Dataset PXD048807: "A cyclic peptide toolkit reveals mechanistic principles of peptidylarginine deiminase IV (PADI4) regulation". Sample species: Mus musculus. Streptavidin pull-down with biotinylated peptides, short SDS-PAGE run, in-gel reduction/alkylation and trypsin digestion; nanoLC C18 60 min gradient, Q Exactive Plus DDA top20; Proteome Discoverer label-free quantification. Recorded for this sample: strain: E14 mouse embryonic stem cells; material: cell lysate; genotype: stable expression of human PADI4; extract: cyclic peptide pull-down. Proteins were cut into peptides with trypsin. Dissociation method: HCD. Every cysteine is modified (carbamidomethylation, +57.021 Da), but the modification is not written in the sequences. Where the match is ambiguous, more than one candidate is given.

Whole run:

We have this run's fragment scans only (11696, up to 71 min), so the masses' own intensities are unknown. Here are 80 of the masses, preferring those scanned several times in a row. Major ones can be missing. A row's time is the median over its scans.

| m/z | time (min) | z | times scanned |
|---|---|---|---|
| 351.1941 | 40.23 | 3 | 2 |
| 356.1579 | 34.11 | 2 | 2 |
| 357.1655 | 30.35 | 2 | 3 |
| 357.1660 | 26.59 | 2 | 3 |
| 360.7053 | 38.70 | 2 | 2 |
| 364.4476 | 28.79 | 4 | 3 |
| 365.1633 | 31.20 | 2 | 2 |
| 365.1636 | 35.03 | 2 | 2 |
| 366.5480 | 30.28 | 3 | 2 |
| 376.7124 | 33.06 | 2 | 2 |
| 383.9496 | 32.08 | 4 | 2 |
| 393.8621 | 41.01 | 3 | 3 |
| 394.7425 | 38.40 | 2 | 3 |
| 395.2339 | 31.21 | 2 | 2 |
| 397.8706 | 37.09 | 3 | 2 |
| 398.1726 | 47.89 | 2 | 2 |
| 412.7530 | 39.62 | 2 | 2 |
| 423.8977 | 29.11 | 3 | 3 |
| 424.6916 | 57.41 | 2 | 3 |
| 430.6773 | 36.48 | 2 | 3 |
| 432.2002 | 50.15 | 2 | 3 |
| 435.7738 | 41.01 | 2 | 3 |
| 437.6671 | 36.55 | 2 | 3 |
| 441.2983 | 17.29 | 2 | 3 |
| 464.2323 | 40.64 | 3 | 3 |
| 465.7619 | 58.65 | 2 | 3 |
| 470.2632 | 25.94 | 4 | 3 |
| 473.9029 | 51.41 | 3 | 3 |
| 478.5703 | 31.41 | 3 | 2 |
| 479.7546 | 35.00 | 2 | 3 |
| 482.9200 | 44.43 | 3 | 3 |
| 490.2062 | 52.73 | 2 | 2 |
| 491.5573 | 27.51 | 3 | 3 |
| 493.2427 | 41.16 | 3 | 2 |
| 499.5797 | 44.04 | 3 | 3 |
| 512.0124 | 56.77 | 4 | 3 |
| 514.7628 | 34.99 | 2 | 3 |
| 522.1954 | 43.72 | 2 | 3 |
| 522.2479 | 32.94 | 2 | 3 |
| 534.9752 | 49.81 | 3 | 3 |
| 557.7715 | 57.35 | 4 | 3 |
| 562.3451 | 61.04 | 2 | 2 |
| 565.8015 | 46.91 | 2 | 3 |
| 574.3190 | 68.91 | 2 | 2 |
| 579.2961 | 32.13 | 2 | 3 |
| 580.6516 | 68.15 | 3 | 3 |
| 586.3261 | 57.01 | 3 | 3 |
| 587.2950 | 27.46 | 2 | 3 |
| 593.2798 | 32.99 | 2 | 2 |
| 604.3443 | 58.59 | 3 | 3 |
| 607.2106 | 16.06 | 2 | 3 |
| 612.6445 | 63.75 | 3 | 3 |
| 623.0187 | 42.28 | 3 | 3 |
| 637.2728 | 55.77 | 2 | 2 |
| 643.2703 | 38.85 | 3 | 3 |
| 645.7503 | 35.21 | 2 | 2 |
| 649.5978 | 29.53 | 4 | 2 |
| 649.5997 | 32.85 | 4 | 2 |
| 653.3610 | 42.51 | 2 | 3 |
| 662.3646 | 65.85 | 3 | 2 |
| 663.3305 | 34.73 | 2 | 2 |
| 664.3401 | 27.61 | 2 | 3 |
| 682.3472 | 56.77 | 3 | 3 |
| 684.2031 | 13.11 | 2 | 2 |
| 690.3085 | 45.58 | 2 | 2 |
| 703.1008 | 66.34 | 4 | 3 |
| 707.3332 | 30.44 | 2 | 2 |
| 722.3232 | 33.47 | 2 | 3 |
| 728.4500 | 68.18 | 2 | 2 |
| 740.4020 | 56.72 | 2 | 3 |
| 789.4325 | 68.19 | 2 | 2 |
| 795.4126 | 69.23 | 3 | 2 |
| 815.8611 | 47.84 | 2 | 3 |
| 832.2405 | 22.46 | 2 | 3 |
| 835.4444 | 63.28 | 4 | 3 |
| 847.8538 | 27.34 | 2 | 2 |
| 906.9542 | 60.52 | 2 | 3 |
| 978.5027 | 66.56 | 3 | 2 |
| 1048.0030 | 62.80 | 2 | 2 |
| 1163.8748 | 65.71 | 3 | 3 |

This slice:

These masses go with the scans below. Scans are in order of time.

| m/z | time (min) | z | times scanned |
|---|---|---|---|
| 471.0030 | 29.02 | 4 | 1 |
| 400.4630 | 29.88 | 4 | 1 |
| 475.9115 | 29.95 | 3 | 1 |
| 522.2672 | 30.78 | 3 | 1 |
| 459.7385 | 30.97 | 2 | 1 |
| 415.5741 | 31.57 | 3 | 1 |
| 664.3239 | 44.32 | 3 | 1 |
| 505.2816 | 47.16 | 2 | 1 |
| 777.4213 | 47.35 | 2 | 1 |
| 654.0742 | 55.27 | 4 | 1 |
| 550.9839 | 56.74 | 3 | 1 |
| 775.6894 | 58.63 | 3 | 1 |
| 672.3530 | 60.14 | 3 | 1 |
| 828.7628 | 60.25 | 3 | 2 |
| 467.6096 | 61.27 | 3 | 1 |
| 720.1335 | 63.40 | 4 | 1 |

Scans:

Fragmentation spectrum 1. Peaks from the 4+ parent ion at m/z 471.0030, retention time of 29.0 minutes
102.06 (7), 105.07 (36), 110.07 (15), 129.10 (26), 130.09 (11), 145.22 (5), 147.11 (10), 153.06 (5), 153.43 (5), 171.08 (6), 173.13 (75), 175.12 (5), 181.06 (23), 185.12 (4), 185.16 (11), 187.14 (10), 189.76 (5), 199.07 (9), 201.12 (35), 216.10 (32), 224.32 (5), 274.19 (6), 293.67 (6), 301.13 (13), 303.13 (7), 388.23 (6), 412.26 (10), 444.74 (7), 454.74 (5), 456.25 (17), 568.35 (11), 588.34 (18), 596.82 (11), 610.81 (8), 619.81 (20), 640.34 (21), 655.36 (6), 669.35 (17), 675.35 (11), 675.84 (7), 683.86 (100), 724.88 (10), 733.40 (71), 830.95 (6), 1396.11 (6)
Marked peaks:
| m/z | ion |
|---|---|
| 147.11 | y1 |
| 412.26 | y4 |
| 568.35 | y5 |
| 596.82 | y10²⁺ |
| 640.34 | y11²⁺ |
| 683.86 | y12²⁺ |
| 456.25 | y12³⁺ |
| 733.40 | y13²⁺ |
| 216.10 | b2 |
| 303.13 | b3 |
| 129.10 | y1-H2O |
| 130.09 | y1-NH3 |
| 201.12 | y2-NH3 |
| 675.35 | y12-NH3²⁺ |
| 724.88 | y13-NH3²⁺ |
| 199.07 | b2-NH3 |
Top candidate: SQSLVSSQRPQDRPPAK (prob. 0.99)

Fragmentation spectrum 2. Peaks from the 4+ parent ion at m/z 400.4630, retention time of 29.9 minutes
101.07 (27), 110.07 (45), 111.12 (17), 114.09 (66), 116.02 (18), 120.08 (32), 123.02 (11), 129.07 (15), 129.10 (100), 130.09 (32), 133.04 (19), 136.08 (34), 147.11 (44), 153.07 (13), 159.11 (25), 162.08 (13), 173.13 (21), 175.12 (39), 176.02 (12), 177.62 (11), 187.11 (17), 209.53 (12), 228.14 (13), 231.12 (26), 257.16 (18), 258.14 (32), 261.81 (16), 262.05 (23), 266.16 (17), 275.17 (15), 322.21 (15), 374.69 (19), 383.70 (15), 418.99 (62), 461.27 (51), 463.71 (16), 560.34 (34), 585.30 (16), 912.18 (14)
Marked peaks:
| m/z | ion |
|---|---|
| 147.11 | y1 |
| 275.17 | y2 |
| 461.27 | y4 |
| 560.34 | y5 |
| 266.16 | b2 |
| 383.70 | b7²⁺ |
| 463.71 | b8²⁺ |
| 129.10 | y1-H2O |
| 130.09 | y1-NH3 |
| 257.16 | y2-H2O |
| 258.14 | y2-NH3 |
| 374.69 | b7-H2O²⁺ |
| 101.07 | immonium Q |
| 110.07 | immonium H |
| 133.04 | immonium C(cam) |
Top candidate: KHPSSTQCLVSVQK (prob. 0.99)

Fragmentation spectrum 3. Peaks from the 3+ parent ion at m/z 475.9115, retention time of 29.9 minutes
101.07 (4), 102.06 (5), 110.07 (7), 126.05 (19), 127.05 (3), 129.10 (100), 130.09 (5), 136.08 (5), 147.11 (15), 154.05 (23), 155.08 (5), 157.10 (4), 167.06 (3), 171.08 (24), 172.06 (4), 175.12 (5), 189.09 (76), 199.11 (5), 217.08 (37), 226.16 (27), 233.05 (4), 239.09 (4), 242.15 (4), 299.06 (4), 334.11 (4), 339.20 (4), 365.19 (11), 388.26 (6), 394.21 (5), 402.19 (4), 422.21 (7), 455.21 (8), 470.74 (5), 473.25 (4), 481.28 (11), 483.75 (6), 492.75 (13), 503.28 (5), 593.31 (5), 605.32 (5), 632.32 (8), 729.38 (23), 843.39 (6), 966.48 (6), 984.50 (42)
Marked peaks:
| m/z | ion |
|---|---|
| 147.11 | y1 |
| 388.26 | y3 |
| 503.28 | y4 |
| 632.32 | y5 |
| 729.38 | y6 |
| 365.19 | y6²⁺ |
| 984.50 | y9 |
| 492.75 | y9²⁺ |
| 605.32 | y11²⁺ |
| 217.08 | b2 |
| 129.10 | y1-H2O |
| 130.09 | y1-NH3 |
| 966.48 | y9-H2O |
| 483.75 | y9-H2O²⁺ |
| 189.09 | a2 |
| 155.08 | internal PG |
| 199.11 | internal TP |
| 226.16 | internal PK |
| 455.21 | internal PEDL |
| 481.28 | internal PKPGT |
| 101.07 | immonium Q |
| 102.06 | immonium E |
Top candidate: SEPKPGTPEDLQK (prob. 0.99)

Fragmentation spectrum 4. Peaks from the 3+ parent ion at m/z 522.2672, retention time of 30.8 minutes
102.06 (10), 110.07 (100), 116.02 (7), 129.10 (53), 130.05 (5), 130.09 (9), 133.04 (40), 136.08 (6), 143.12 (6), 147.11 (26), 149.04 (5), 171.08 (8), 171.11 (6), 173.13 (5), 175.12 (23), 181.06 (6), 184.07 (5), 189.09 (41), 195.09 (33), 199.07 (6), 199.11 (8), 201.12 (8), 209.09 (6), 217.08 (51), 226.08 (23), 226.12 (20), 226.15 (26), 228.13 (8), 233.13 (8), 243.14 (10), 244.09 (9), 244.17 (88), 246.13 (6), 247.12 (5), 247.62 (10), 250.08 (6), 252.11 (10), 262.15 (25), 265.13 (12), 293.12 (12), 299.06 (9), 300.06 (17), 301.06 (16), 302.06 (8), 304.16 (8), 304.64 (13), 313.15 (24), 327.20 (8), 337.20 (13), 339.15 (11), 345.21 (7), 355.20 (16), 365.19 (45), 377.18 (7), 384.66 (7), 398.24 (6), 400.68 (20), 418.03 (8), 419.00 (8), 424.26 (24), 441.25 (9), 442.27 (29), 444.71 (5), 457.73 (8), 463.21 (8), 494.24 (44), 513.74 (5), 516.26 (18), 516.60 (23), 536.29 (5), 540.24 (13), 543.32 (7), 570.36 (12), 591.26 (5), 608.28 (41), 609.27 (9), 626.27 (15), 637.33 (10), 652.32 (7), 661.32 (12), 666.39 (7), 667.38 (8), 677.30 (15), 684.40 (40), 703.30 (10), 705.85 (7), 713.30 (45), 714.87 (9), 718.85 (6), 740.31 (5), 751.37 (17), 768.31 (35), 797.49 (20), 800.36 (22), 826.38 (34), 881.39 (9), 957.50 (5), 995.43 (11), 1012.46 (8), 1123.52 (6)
Marked peaks:
| m/z | ion |
|---|---|
| 147.11 | y1 |
| 244.17 | y2 |
| 345.21 | y3 |
| 442.27 | y4 |
| 570.36 | y5 |
| 684.40 | y6 |
| 797.49 | y7 |
| 536.29 | y9²⁺ |
| 195.09 | b2 |
| 252.11 | b3 |
| 365.19 | b4 |
| 494.24 | b5 |
| 247.62 | b5²⁺ |
| 608.28 | b6 |
| 304.64 | b6²⁺ |
| 768.31 | b7 |
| 384.66 | b7²⁺ |
| 881.39 | b8 |
| 995.43 | b9 |
| 1123.52 | b10 |
| 661.32 | b12²⁺ |
| 129.10 | y1-H2O |
| 130.09 | y1-NH3 |
| 226.15 | y2-H2O |
| 327.20 | y3-H2O |
| 424.26 | y4-H2O |
| 666.39 | y6-H2O |
| 667.38 | y6-NH3 |
| 705.85 | y13-NH3²⁺ |
| 591.26 | b6-NH3 |
| 652.32 | b12-H2O²⁺ |
| 337.20 | a4 |
| 740.31 | a7 |
| 516.26 | precursor-H2O³⁺ |
| 516.60 | precursor-NH3³⁺ |
| 143.12 | internal GI-CO |
| 171.11 | internal GI |
| 199.11 | internal PT |
| 226.08 | internal EN-H2O |
| 228.13 | internal LN |
| 243.14 | internal NK |
| 244.09 | internal EN |
| 441.25 | internal NKPT |
| 102.06 | immonium E |
| 110.07 | immonium H |
| 133.04 | immonium C(cam) |
Top candidate: HGGIENCLNKPTPK (prob. 0.99)

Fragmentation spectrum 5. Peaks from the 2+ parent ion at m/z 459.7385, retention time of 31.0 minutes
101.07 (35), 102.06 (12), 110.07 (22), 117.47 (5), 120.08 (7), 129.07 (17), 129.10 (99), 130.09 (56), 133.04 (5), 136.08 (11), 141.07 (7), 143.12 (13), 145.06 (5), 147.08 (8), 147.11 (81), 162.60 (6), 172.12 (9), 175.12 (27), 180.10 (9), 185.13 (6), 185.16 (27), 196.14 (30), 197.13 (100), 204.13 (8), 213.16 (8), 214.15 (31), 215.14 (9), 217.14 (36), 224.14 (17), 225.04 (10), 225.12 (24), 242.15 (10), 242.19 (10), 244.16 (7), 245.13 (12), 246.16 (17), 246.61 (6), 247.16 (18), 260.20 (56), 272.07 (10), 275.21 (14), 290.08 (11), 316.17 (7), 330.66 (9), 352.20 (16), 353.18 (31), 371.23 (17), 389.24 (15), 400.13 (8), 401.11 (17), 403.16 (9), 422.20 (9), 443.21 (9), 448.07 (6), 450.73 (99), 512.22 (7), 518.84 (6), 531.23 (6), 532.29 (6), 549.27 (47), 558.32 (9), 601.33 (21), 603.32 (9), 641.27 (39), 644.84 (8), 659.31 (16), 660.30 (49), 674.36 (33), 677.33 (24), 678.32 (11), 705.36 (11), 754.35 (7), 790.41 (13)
Marked peaks:
| m/z | ion |
|---|---|
| 147.11 | y1 |
| 260.20 | y2 |
| 389.24 | y3 |
| 549.27 | y4 |
| 677.33 | y5 |
| 790.41 | y6 |
| 242.15 | b2 |
| 129.10 | y1-H2O |
| 130.09 | y1-NH3 |
| 242.19 | y2-H2O |
| 371.23 | y3-H2O |
| 659.31 | y5-H2O |
| 660.30 | y5-NH3 |
| 224.14 | b2-H2O |
| 225.12 | b2-NH3 |
| 352.20 | b3-H2O |
| 353.18 | b3-NH3 |
| 641.27 | b5-H2O |
| 754.35 | b6-H2O |
| 101.07 | a1 |
| 214.15 | a2 |
| 450.73 | precursor-H2O²⁺ |
| 272.07 | internal CE-H2O |
| 290.08 | internal CE |
| 403.16 | internal CEL |
| 102.06 | immonium E |
| 133.04 | immonium C(cam) |
Top candidate: QLQCELK (prob. 0.99)

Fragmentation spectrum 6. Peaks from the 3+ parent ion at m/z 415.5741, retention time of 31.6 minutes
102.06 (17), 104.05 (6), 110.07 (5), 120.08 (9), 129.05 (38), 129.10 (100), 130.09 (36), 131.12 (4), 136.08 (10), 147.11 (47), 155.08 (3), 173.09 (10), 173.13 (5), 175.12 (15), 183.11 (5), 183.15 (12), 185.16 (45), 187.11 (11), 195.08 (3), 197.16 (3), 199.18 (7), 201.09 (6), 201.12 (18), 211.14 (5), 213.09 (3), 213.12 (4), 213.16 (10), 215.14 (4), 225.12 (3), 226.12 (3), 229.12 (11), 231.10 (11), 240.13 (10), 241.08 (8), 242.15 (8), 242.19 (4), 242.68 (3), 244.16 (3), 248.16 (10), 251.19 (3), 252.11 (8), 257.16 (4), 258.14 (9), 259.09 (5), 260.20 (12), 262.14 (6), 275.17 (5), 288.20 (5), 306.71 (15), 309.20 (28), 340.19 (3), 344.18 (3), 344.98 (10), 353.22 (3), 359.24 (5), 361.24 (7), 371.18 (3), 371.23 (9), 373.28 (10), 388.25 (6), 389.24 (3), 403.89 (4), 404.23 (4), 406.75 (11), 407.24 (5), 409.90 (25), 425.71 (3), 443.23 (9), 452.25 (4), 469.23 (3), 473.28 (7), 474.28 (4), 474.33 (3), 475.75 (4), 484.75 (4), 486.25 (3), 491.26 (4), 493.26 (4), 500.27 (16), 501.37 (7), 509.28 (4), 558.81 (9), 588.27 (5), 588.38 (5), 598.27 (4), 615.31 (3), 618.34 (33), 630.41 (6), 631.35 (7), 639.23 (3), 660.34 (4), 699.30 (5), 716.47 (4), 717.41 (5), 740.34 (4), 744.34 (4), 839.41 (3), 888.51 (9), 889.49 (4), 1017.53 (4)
Marked peaks:
| m/z | ion |
|---|---|
| 147.11 | y1 |
| 260.20 | y2 |
| 373.28 | y3 |
| 501.37 | y4 |
| 251.19 | y4²⁺ |
| 630.41 | y5 |
| 888.51 | y7 |
| 1017.53 | y8 |
| 509.28 | y8²⁺ |
| 558.81 | y9²⁺ |
| 486.25 | b4 |
| 615.31 | b5 |
| 744.34 | b6 |
| 493.26 | b8²⁺ |
| 129.10 | y1-H2O |
| 130.09 | y1-NH3 |
| 242.19 | y2-H2O |
| 242.68 | y4-NH3²⁺ |
| 306.71 | y5-H2O²⁺ |
| 371.23 | y6-H2O²⁺ |
| 500.27 | y8-H2O²⁺ |
| 211.14 | b2-NH3 |
| 340.19 | b3-NH3 |
| 469.23 | b4-NH3 |
| 598.27 | b5-NH3 |
| 484.75 | b8-NH3²⁺ |
| 409.90 | precursor-NH3³⁺ |
| 102.06 | immonium E |
Top candidate: KVEEEEKLLK (prob. 0.99)

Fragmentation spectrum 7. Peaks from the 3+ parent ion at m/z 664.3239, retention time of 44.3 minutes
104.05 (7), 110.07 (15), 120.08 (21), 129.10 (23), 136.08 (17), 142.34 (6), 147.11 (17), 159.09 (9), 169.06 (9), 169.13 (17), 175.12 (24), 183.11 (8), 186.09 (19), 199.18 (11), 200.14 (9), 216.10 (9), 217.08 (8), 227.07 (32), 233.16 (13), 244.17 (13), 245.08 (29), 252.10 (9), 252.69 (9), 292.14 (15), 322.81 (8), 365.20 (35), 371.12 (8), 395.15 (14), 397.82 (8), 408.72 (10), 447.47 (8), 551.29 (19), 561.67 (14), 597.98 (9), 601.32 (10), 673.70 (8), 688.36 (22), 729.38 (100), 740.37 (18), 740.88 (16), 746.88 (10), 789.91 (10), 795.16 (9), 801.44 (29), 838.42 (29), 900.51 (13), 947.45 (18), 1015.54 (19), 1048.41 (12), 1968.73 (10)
Marked peaks:
| m/z | ion |
|---|---|
| 175.12 | y1 |
| 729.38 | y6 |
| 365.20 | y6²⁺ |
| 947.45 | y8 |
| 740.37 | y13²⁺ |
| 789.91 | y14²⁺ |
| 838.42 | y15²⁺ |
| 245.08 | b2 |
| 227.07 | b2-H2O |
| 395.15 | b4-H2O |
| 217.08 | a2 |
| 216.10 | internal QS |
| 292.14 | internal GPH |
| 104.05 | immonium M |
| 110.07 | immonium H |
Top candidate: EDAPVGPHLQSMPSEQIR (prob. 0.90)

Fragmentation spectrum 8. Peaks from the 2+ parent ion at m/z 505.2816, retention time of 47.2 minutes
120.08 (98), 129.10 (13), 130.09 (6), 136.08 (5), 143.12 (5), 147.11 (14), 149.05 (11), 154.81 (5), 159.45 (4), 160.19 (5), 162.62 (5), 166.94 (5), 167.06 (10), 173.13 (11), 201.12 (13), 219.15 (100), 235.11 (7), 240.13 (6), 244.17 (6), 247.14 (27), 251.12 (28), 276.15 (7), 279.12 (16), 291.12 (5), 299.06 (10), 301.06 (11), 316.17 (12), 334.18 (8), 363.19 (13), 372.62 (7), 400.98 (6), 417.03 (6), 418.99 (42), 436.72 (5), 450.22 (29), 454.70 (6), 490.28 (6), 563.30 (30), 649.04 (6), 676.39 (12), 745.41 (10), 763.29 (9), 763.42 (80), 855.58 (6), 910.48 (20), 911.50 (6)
Marked peaks:
| m/z | ion |
|---|---|
| 147.11 | y1 |
| 276.15 | y2 |
| 363.19 | y3 |
| 450.22 | y4 |
| 563.30 | y5 |
| 676.39 | y6 |
| 763.42 | y7 |
| 910.48 | y8 |
| 247.14 | b2 |
| 334.18 | b3 |
| 129.10 | y1-H2O |
| 130.09 | y1-NH3 |
| 745.41 | y7-H2O |
| 316.17 | b3-H2O |
| 219.15 | a2 |
| 173.13 | internal SI-CO |
| 201.12 | internal SI |
| 235.11 | internal FS |
| 120.08 | immonium F |
Top candidate: VFSIISSEK (prob. 0.99)

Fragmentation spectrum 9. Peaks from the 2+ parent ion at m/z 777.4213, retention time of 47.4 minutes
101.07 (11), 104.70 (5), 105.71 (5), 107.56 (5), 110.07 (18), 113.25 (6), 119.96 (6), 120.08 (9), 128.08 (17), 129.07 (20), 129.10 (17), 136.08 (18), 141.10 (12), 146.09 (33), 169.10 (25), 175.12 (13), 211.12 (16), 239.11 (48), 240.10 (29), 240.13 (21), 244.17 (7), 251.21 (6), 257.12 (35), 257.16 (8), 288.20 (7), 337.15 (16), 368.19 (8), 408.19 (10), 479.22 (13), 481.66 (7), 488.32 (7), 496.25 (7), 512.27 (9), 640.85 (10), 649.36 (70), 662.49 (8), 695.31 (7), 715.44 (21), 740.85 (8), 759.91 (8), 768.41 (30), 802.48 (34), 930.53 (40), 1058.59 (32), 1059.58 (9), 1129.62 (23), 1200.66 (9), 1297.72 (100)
Marked peaks:
| m/z | ion |
|---|---|
| 175.12 | y1 |
| 288.20 | y2 |
| 488.32 | y4 |
| 715.44 | y7 |
| 802.48 | y8 |
| 930.53 | y9 |
| 1058.59 | y10 |
| 1129.62 | y11 |
| 1200.66 | y12 |
| 1297.72 | y13 |
| 649.36 | y13²⁺ |
| 257.12 | b2 |
| 496.25 | b5 |
| 640.85 | y13-NH3²⁺ |
| 239.11 | b2-H2O |
| 240.10 | b2-NH3 |
| 337.15 | b3-NH3 |
| 408.19 | b4-NH3 |
| 479.22 | b5-NH3 |
| 101.07 | a1 |
| 768.41 | precursor-H2O²⁺ |
| 141.10 | internal PA-CO |
| 169.10 | internal PA |
| 240.13 | internal PAA |
| 368.19 | internal QPAA |
Top candidate: QQPAAQQSGGLSLLR (prob. 0.99)

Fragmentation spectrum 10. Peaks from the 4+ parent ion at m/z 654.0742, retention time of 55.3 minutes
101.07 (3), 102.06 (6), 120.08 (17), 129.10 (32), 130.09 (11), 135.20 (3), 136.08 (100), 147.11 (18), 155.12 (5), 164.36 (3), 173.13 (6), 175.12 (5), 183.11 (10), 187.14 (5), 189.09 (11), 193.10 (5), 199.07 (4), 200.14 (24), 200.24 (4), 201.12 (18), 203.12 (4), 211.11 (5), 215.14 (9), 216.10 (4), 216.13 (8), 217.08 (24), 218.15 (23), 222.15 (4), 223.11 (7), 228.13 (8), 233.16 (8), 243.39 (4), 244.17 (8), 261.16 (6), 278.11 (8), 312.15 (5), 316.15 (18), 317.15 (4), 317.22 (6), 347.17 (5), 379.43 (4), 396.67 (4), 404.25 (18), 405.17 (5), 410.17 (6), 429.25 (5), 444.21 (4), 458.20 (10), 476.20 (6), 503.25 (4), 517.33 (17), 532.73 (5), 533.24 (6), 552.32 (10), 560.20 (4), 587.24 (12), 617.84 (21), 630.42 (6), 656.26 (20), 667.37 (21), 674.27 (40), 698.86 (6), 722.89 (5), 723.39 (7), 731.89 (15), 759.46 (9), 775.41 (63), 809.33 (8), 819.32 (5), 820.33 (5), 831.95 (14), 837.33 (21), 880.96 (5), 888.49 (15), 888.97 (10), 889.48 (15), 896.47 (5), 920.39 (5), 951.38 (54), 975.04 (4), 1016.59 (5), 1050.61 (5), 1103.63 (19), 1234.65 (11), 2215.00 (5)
Marked peaks:
| m/z | ion |
|---|---|
| 147.11 | y1 |
| 218.15 | y2 |
| 317.22 | y3 |
| 404.25 | y4 |
| 517.33 | y5 |
| 630.42 | y6 |
| 759.46 | y7 |
| 1016.59 | y9 |
| 1103.63 | y10 |
| 552.32 | y10²⁺ |
| 617.84 | y11²⁺ |
| 667.37 | y12²⁺ |
| 731.89 | y13²⁺ |
| 775.41 | y14²⁺ |
| 831.95 | y15²⁺ |
| 888.97 | y16²⁺ |
| 458.20 | b4 |
| 587.24 | b5 |
| 674.27 | b6 |
| 837.33 | b7 |
| 951.38 | b8 |
| 476.20 | b8²⁺ |
| 532.73 | b9²⁺ |
| 129.10 | y1-H2O |
| 130.09 | y1-NH3 |
| 200.14 | y2-H2O |
| 201.12 | y2-NH3 |
| 722.89 | y13-H2O²⁺ |
| 656.26 | b6-H2O |
| 819.32 | b7-H2O |
| 410.17 | b7-H2O²⁺ |
| 189.09 | internal ES-CO |
| 199.07 | internal ES-H2O |
| 216.13 | internal SK |
| 217.08 | internal ES |
| 228.13 | internal NI |
| 278.11 | internal YN |
| 316.15 | internal SEV |
| 347.17 | internal MSK |
| 444.21 | internal NISE |
| 102.06 | immonium E |
| 136.08 | immonium Y |
| 533.24 | b9²⁺+i |
| 723.39 | y13-H2O²⁺+i |
| 889.48 | y16²⁺+i |
Top candidate: GREDESYNISEVMSKEEILSVAK (prob. 0.99)

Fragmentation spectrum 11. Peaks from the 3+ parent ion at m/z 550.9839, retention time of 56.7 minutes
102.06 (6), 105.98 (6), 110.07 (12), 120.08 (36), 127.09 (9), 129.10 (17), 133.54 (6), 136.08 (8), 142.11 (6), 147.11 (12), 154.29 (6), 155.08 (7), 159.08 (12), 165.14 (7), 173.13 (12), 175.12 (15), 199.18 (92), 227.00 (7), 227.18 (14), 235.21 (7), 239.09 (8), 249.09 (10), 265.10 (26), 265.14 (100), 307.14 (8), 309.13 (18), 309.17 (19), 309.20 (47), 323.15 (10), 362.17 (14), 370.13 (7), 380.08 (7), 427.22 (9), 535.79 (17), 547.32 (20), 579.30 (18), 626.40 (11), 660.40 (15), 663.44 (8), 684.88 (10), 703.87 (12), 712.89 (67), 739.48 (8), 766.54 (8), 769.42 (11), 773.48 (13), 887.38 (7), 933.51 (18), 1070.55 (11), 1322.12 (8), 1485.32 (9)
Marked peaks:
| m/z | ion |
|---|---|
| 175.12 | y1 |
| 547.32 | y5 |
| 660.40 | y6 |
| 773.48 | y7 |
| 933.51 | y8 |
| 535.79 | y9²⁺ |
| 579.30 | y10²⁺ |
| 712.89 | y13²⁺ |
| 769.42 | y14²⁺ |
| 227.18 | b2 |
| 703.87 | y13-H2O²⁺ |
| 199.18 | a2 |
| 110.07 | immonium H |
Top candidate: LIGPLSHCILTSALR (prob. 0.99)

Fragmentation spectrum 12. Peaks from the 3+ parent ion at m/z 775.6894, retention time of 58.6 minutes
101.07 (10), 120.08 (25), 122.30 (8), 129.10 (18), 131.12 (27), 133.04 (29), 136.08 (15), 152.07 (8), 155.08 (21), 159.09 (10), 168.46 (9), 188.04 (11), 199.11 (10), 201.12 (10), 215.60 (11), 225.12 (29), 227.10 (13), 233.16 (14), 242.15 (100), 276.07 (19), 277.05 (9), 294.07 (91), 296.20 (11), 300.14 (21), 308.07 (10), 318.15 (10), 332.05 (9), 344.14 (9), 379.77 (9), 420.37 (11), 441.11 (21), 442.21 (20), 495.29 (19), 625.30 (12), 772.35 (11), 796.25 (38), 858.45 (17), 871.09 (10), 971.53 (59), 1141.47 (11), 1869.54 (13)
Marked peaks:
| m/z | ion |
|---|---|
| 294.07 | y2 |
| 441.11 | y3 |
| 796.25 | y6 |
| 242.15 | b2 |
| 276.07 | y2-H2O |
| 225.12 | b2-NH3 |
| 442.21 | b4-H2O |
| 300.14 | internal MSV-H2O |
| 318.15 | internal MSV |
| 495.29 | internal PGILN |
| 101.07 | immonium Q |
| 133.04 | immonium C(cam) |
Top candidate: LQMSVPGILNPHEIPEEM(+15.99)CD (prob. 0.60)

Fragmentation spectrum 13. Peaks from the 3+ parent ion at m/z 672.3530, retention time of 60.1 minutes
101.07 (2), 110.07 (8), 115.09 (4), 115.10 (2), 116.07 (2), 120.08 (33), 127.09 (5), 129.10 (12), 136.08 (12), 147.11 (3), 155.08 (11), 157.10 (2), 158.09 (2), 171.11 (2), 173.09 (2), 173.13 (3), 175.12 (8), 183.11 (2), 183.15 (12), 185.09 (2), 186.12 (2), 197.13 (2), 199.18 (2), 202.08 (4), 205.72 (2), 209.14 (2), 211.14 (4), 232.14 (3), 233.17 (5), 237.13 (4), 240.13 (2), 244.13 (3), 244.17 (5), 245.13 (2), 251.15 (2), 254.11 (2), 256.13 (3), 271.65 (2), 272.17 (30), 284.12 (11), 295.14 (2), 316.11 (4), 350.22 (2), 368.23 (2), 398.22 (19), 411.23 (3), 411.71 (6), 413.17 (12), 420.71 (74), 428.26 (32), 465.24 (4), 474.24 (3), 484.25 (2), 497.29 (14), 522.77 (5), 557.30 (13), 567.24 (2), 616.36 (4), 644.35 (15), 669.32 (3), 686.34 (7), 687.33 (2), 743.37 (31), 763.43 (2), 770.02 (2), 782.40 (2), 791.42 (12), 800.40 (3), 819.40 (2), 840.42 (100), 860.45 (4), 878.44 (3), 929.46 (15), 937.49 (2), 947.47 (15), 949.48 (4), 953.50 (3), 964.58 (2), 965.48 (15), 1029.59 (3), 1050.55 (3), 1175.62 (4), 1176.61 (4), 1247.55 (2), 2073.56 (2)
Marked peaks:
| m/z | ion |
|---|---|
| 175.12 | y1 |
| 232.14 | y2 |
| 428.26 | y4 |
| 557.30 | y5 |
| 686.34 | y6 |
| 743.37 | y7 |
| 840.42 | y8 |
| 420.71 | y8²⁺ |
| 953.50 | y9 |
| 1050.55 | y10 |
| 398.22 | b3 |
| 497.29 | b4 |
| 644.35 | b5 |
| 791.42 | b6 |
| 878.44 | b7 |
| 965.48 | b8 |
| 1175.62 | b10 |
| 158.09 | y1-NH3 |
| 411.23 | y4-NH3 |
| 669.32 | y6-NH3 |
| 411.71 | y8-H2O²⁺ |
| 800.40 | y15-H2O²⁺ |
| 860.45 | b7-H2O |
| 947.47 | b8-H2O |
| 474.24 | b8-H2O²⁺ |
| 522.77 | b9-H2O²⁺ |
| 233.17 | a2 |
| 763.43 | a6 |
| 937.49 | a8 |
| 127.09 | internal PG-CO |
| 129.10 | internal VG-CO |
| 155.08 | internal PG |
| 157.10 | internal VG |
| 183.15 | internal PL-CO |
| 185.09 | internal SP |
| 197.13 | internal PV |
| 209.14 | internal HV-CO |
| 211.14 | internal PL |
| 237.13 | internal HV |
| 251.15 | internal LH |
| 284.12 | internal PGE |
| 295.14 | internal FF |
| 316.11 | internal GEE |
| 350.22 | internal LHV |
| 413.17 | internal PGEE |
| 110.07 | immonium H |
| 120.08 | immonium F |
Top candidate: FLHVFFSSPLPGEEPVGR (prob. 0.99)

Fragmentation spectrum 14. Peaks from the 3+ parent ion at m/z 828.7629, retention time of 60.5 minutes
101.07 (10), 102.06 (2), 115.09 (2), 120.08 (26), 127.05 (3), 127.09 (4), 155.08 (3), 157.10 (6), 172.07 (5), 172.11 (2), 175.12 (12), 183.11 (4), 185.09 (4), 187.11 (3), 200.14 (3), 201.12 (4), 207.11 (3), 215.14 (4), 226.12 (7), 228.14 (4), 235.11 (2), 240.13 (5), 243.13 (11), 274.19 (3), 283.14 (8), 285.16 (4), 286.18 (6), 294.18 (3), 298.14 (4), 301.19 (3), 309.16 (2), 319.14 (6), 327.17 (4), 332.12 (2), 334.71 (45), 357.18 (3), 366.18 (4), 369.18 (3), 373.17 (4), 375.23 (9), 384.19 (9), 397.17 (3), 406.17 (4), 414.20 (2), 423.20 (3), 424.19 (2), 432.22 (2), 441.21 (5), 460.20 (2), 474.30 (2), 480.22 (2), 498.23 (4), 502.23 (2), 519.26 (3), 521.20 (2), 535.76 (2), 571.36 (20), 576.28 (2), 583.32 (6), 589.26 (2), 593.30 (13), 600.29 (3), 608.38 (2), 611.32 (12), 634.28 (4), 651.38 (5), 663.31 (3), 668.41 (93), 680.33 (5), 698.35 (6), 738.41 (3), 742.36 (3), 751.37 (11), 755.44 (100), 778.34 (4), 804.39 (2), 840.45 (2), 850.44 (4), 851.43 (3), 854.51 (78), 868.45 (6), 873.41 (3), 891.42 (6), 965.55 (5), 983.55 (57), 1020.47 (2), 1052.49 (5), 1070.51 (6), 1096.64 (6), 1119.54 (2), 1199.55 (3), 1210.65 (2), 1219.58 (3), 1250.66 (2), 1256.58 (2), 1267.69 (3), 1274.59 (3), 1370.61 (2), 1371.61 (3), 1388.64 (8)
Marked peaks: none
Top candidate: not identified

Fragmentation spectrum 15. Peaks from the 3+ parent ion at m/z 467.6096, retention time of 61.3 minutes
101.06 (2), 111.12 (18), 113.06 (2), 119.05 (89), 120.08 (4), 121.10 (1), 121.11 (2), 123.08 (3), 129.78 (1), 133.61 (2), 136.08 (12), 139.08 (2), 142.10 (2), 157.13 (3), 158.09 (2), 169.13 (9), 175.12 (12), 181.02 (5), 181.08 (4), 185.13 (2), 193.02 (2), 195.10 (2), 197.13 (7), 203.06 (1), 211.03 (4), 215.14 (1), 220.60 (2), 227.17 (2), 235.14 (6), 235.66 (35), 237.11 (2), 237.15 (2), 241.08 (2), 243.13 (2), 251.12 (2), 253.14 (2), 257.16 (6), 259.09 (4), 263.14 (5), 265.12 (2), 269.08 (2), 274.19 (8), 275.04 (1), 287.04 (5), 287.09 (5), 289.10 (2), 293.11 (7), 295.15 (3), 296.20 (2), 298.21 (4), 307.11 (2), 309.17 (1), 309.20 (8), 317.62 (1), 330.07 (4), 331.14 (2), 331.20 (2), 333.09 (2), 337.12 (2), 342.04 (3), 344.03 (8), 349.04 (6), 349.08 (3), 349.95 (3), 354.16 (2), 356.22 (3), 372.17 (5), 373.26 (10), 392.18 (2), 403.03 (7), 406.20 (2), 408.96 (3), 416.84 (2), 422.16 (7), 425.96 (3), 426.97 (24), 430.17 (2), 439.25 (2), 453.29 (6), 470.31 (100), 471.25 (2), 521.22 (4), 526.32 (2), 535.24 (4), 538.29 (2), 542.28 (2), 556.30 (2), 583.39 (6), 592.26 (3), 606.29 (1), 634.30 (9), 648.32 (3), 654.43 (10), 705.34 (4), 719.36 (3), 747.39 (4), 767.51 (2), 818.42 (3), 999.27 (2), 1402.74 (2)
Marked peaks:
| m/z | ion |
|---|---|
| 175.12 | y1 |
| 274.19 | y2 |
| 373.26 | y3 |
| 470.31 | y4 |
| 235.66 | y4²⁺ |
| 583.39 | y5 |
| 654.43 | y6 |
| 767.51 | y7 |
| 263.14 | b2 |
| 392.18 | b3 |
| 521.22 | b4 |
| 634.30 | b5 |
| 747.39 | b6 |
| 818.42 | b7 |
| 158.09 | y1-NH3 |
| 257.16 | y2-NH3 |
| 453.29 | y4-NH3 |
| 235.14 | a2 |
| 157.13 | internal LA-CO |
| 169.13 | internal PV-CO |
| 185.13 | internal LA |
| 197.13 | internal PV |
| 215.14 | internal EL-CO |
| 227.17 | internal LL |
| 243.13 | internal EL |
| 259.09 | internal EE |
| 265.12 | internal YE-CO |
| 293.11 | internal YE |
| 296.20 | internal PVV |
| 298.21 | internal LLA |
| 354.16 | internal EEL-H2O |
| 372.17 | internal EEL |
| 422.16 | internal YEE |
| 535.24 | internal YEEL |
| 136.08 | immonium Y |
Top candidate: VYEELLAIPVVR (prob. 0.99)

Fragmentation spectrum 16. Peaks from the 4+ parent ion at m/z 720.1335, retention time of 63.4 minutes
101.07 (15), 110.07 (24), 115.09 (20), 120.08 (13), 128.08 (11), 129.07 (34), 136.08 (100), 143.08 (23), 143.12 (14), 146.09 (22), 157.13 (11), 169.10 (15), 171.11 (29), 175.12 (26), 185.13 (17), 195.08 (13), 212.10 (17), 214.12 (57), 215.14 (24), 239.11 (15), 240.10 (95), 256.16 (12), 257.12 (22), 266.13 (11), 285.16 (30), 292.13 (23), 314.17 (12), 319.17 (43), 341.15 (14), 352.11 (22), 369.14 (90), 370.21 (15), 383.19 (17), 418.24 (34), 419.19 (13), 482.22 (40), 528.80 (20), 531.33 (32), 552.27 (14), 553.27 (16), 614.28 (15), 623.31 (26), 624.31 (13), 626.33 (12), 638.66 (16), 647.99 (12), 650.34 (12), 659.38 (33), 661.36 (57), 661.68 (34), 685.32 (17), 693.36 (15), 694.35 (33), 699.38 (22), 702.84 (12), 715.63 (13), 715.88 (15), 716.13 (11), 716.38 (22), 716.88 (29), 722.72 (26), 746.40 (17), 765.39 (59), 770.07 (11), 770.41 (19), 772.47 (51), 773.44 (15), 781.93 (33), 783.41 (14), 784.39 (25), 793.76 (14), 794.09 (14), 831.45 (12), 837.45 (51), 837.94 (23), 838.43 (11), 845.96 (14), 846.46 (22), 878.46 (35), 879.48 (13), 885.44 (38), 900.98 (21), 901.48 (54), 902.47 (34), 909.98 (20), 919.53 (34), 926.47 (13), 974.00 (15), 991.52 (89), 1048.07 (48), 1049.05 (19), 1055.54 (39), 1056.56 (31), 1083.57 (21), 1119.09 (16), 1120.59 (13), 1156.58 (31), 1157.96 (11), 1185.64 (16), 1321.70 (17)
Marked peaks:
| m/z | ion |
|---|---|
| 175.12 | y1 |
| 319.17 | y3 |
| 418.24 | y4 |
| 531.33 | y5 |
| 659.38 | y6 |
| 772.47 | y7 |
| 919.53 | y8 |
| 528.80 | y9²⁺ |
| 1321.70 | y11 |
| 661.36 | y11²⁺ |
| 781.93 | y13²⁺ |
| 845.96 | y14²⁺ |
| 909.98 | y15²⁺ |
| 991.52 | y16²⁺ |
| 1048.07 | y17²⁺ |
| 1083.57 | y18²⁺ |
| 722.72 | y18³⁺ |
| 1119.09 | y19²⁺ |
| 746.40 | y19³⁺ |
| 770.07 | y20³⁺ |
| 793.76 | y21³⁺ |
| 831.45 | y22³⁺ |
| 257.12 | b2 |
| 783.41 | b8 |
| 716.38 | y12-H2O²⁺ |
| 716.88 | y12-NH3²⁺ |
| 837.45 | y14-NH3²⁺ |
| 900.98 | y15-H2O²⁺ |
| 901.48 | y15-NH3²⁺ |
| 239.11 | b2-H2O |
| 240.10 | b2-NH3 |
| 369.14 | b3-NH3 |
| 482.22 | b4-NH3 |
| 552.27 | b5-H2O |
| 553.27 | b5-NH3 |
| 623.31 | b6-H2O |
| 624.31 | b6-NH3 |
| 694.35 | b7-H2O |
| 765.39 | b8-H2O |
| 878.46 | b9-H2O |
| 838.43 | b15-H2O²⁺ |
| 902.47 | b16-H2O²⁺ |
| 101.07 | a1 |
| 715.63 | precursor-H2O⁴⁺ |
| 715.88 | precursor-NH3⁴⁺ |
| 115.09 | internal AA-CO |
| 143.08 | internal AA |
| 157.13 | internal LA-CO |
| 185.13 | internal LA |
| 214.12 | internal AAA |
| 256.16 | internal LAA |
| 266.13 | internal QH |
| 285.16 | internal AAAA |
| 292.13 | internal YQ |
| 314.17 | internal ELA |
| 370.21 | internal QQL |
| 110.07 | immonium H |
| 120.08 | immonium F |
| 136.08 | immonium Y |
| 716.13 | precursor-NH3⁴⁺+i |
| 846.46 | y14²⁺+i |
Top candidate: QQELAAAALYQQLQHQHFLQLVGSR (prob. 0.99)

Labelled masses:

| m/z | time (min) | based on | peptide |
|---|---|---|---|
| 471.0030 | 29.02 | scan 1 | SQSLVSSQRPQDRPPAK |
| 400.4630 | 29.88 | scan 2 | KHPSSTQCLVSVQK |
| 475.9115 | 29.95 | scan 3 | SEPKPGTPEDLQK |
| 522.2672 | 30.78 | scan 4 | HGGIENCLNKPTPK |
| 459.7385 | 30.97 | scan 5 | QLQCELK |
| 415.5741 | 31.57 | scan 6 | KVEEEEKLLK |
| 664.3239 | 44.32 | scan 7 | EDAPVGPHLQSMPSEQIR |
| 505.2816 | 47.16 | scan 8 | VFSIISSEK |
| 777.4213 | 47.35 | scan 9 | QQPAAQQSGGLSLLR |
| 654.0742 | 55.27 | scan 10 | GREDESYNISEVMSKEEILSVAK |
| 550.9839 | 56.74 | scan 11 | LIGPLSHCILTSALR |
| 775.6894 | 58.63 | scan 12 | LQMSVPGILNPHEIPEEM(+15.99)CD (uncertain) |
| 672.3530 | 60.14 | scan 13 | FLHVFFSSPLPGEEPVGR |
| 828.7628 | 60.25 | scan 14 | not assigned |
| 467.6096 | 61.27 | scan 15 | VYEELLAIPVVR |
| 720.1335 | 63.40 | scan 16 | QQELAAAALYQQLQHQHFLQLVGSR |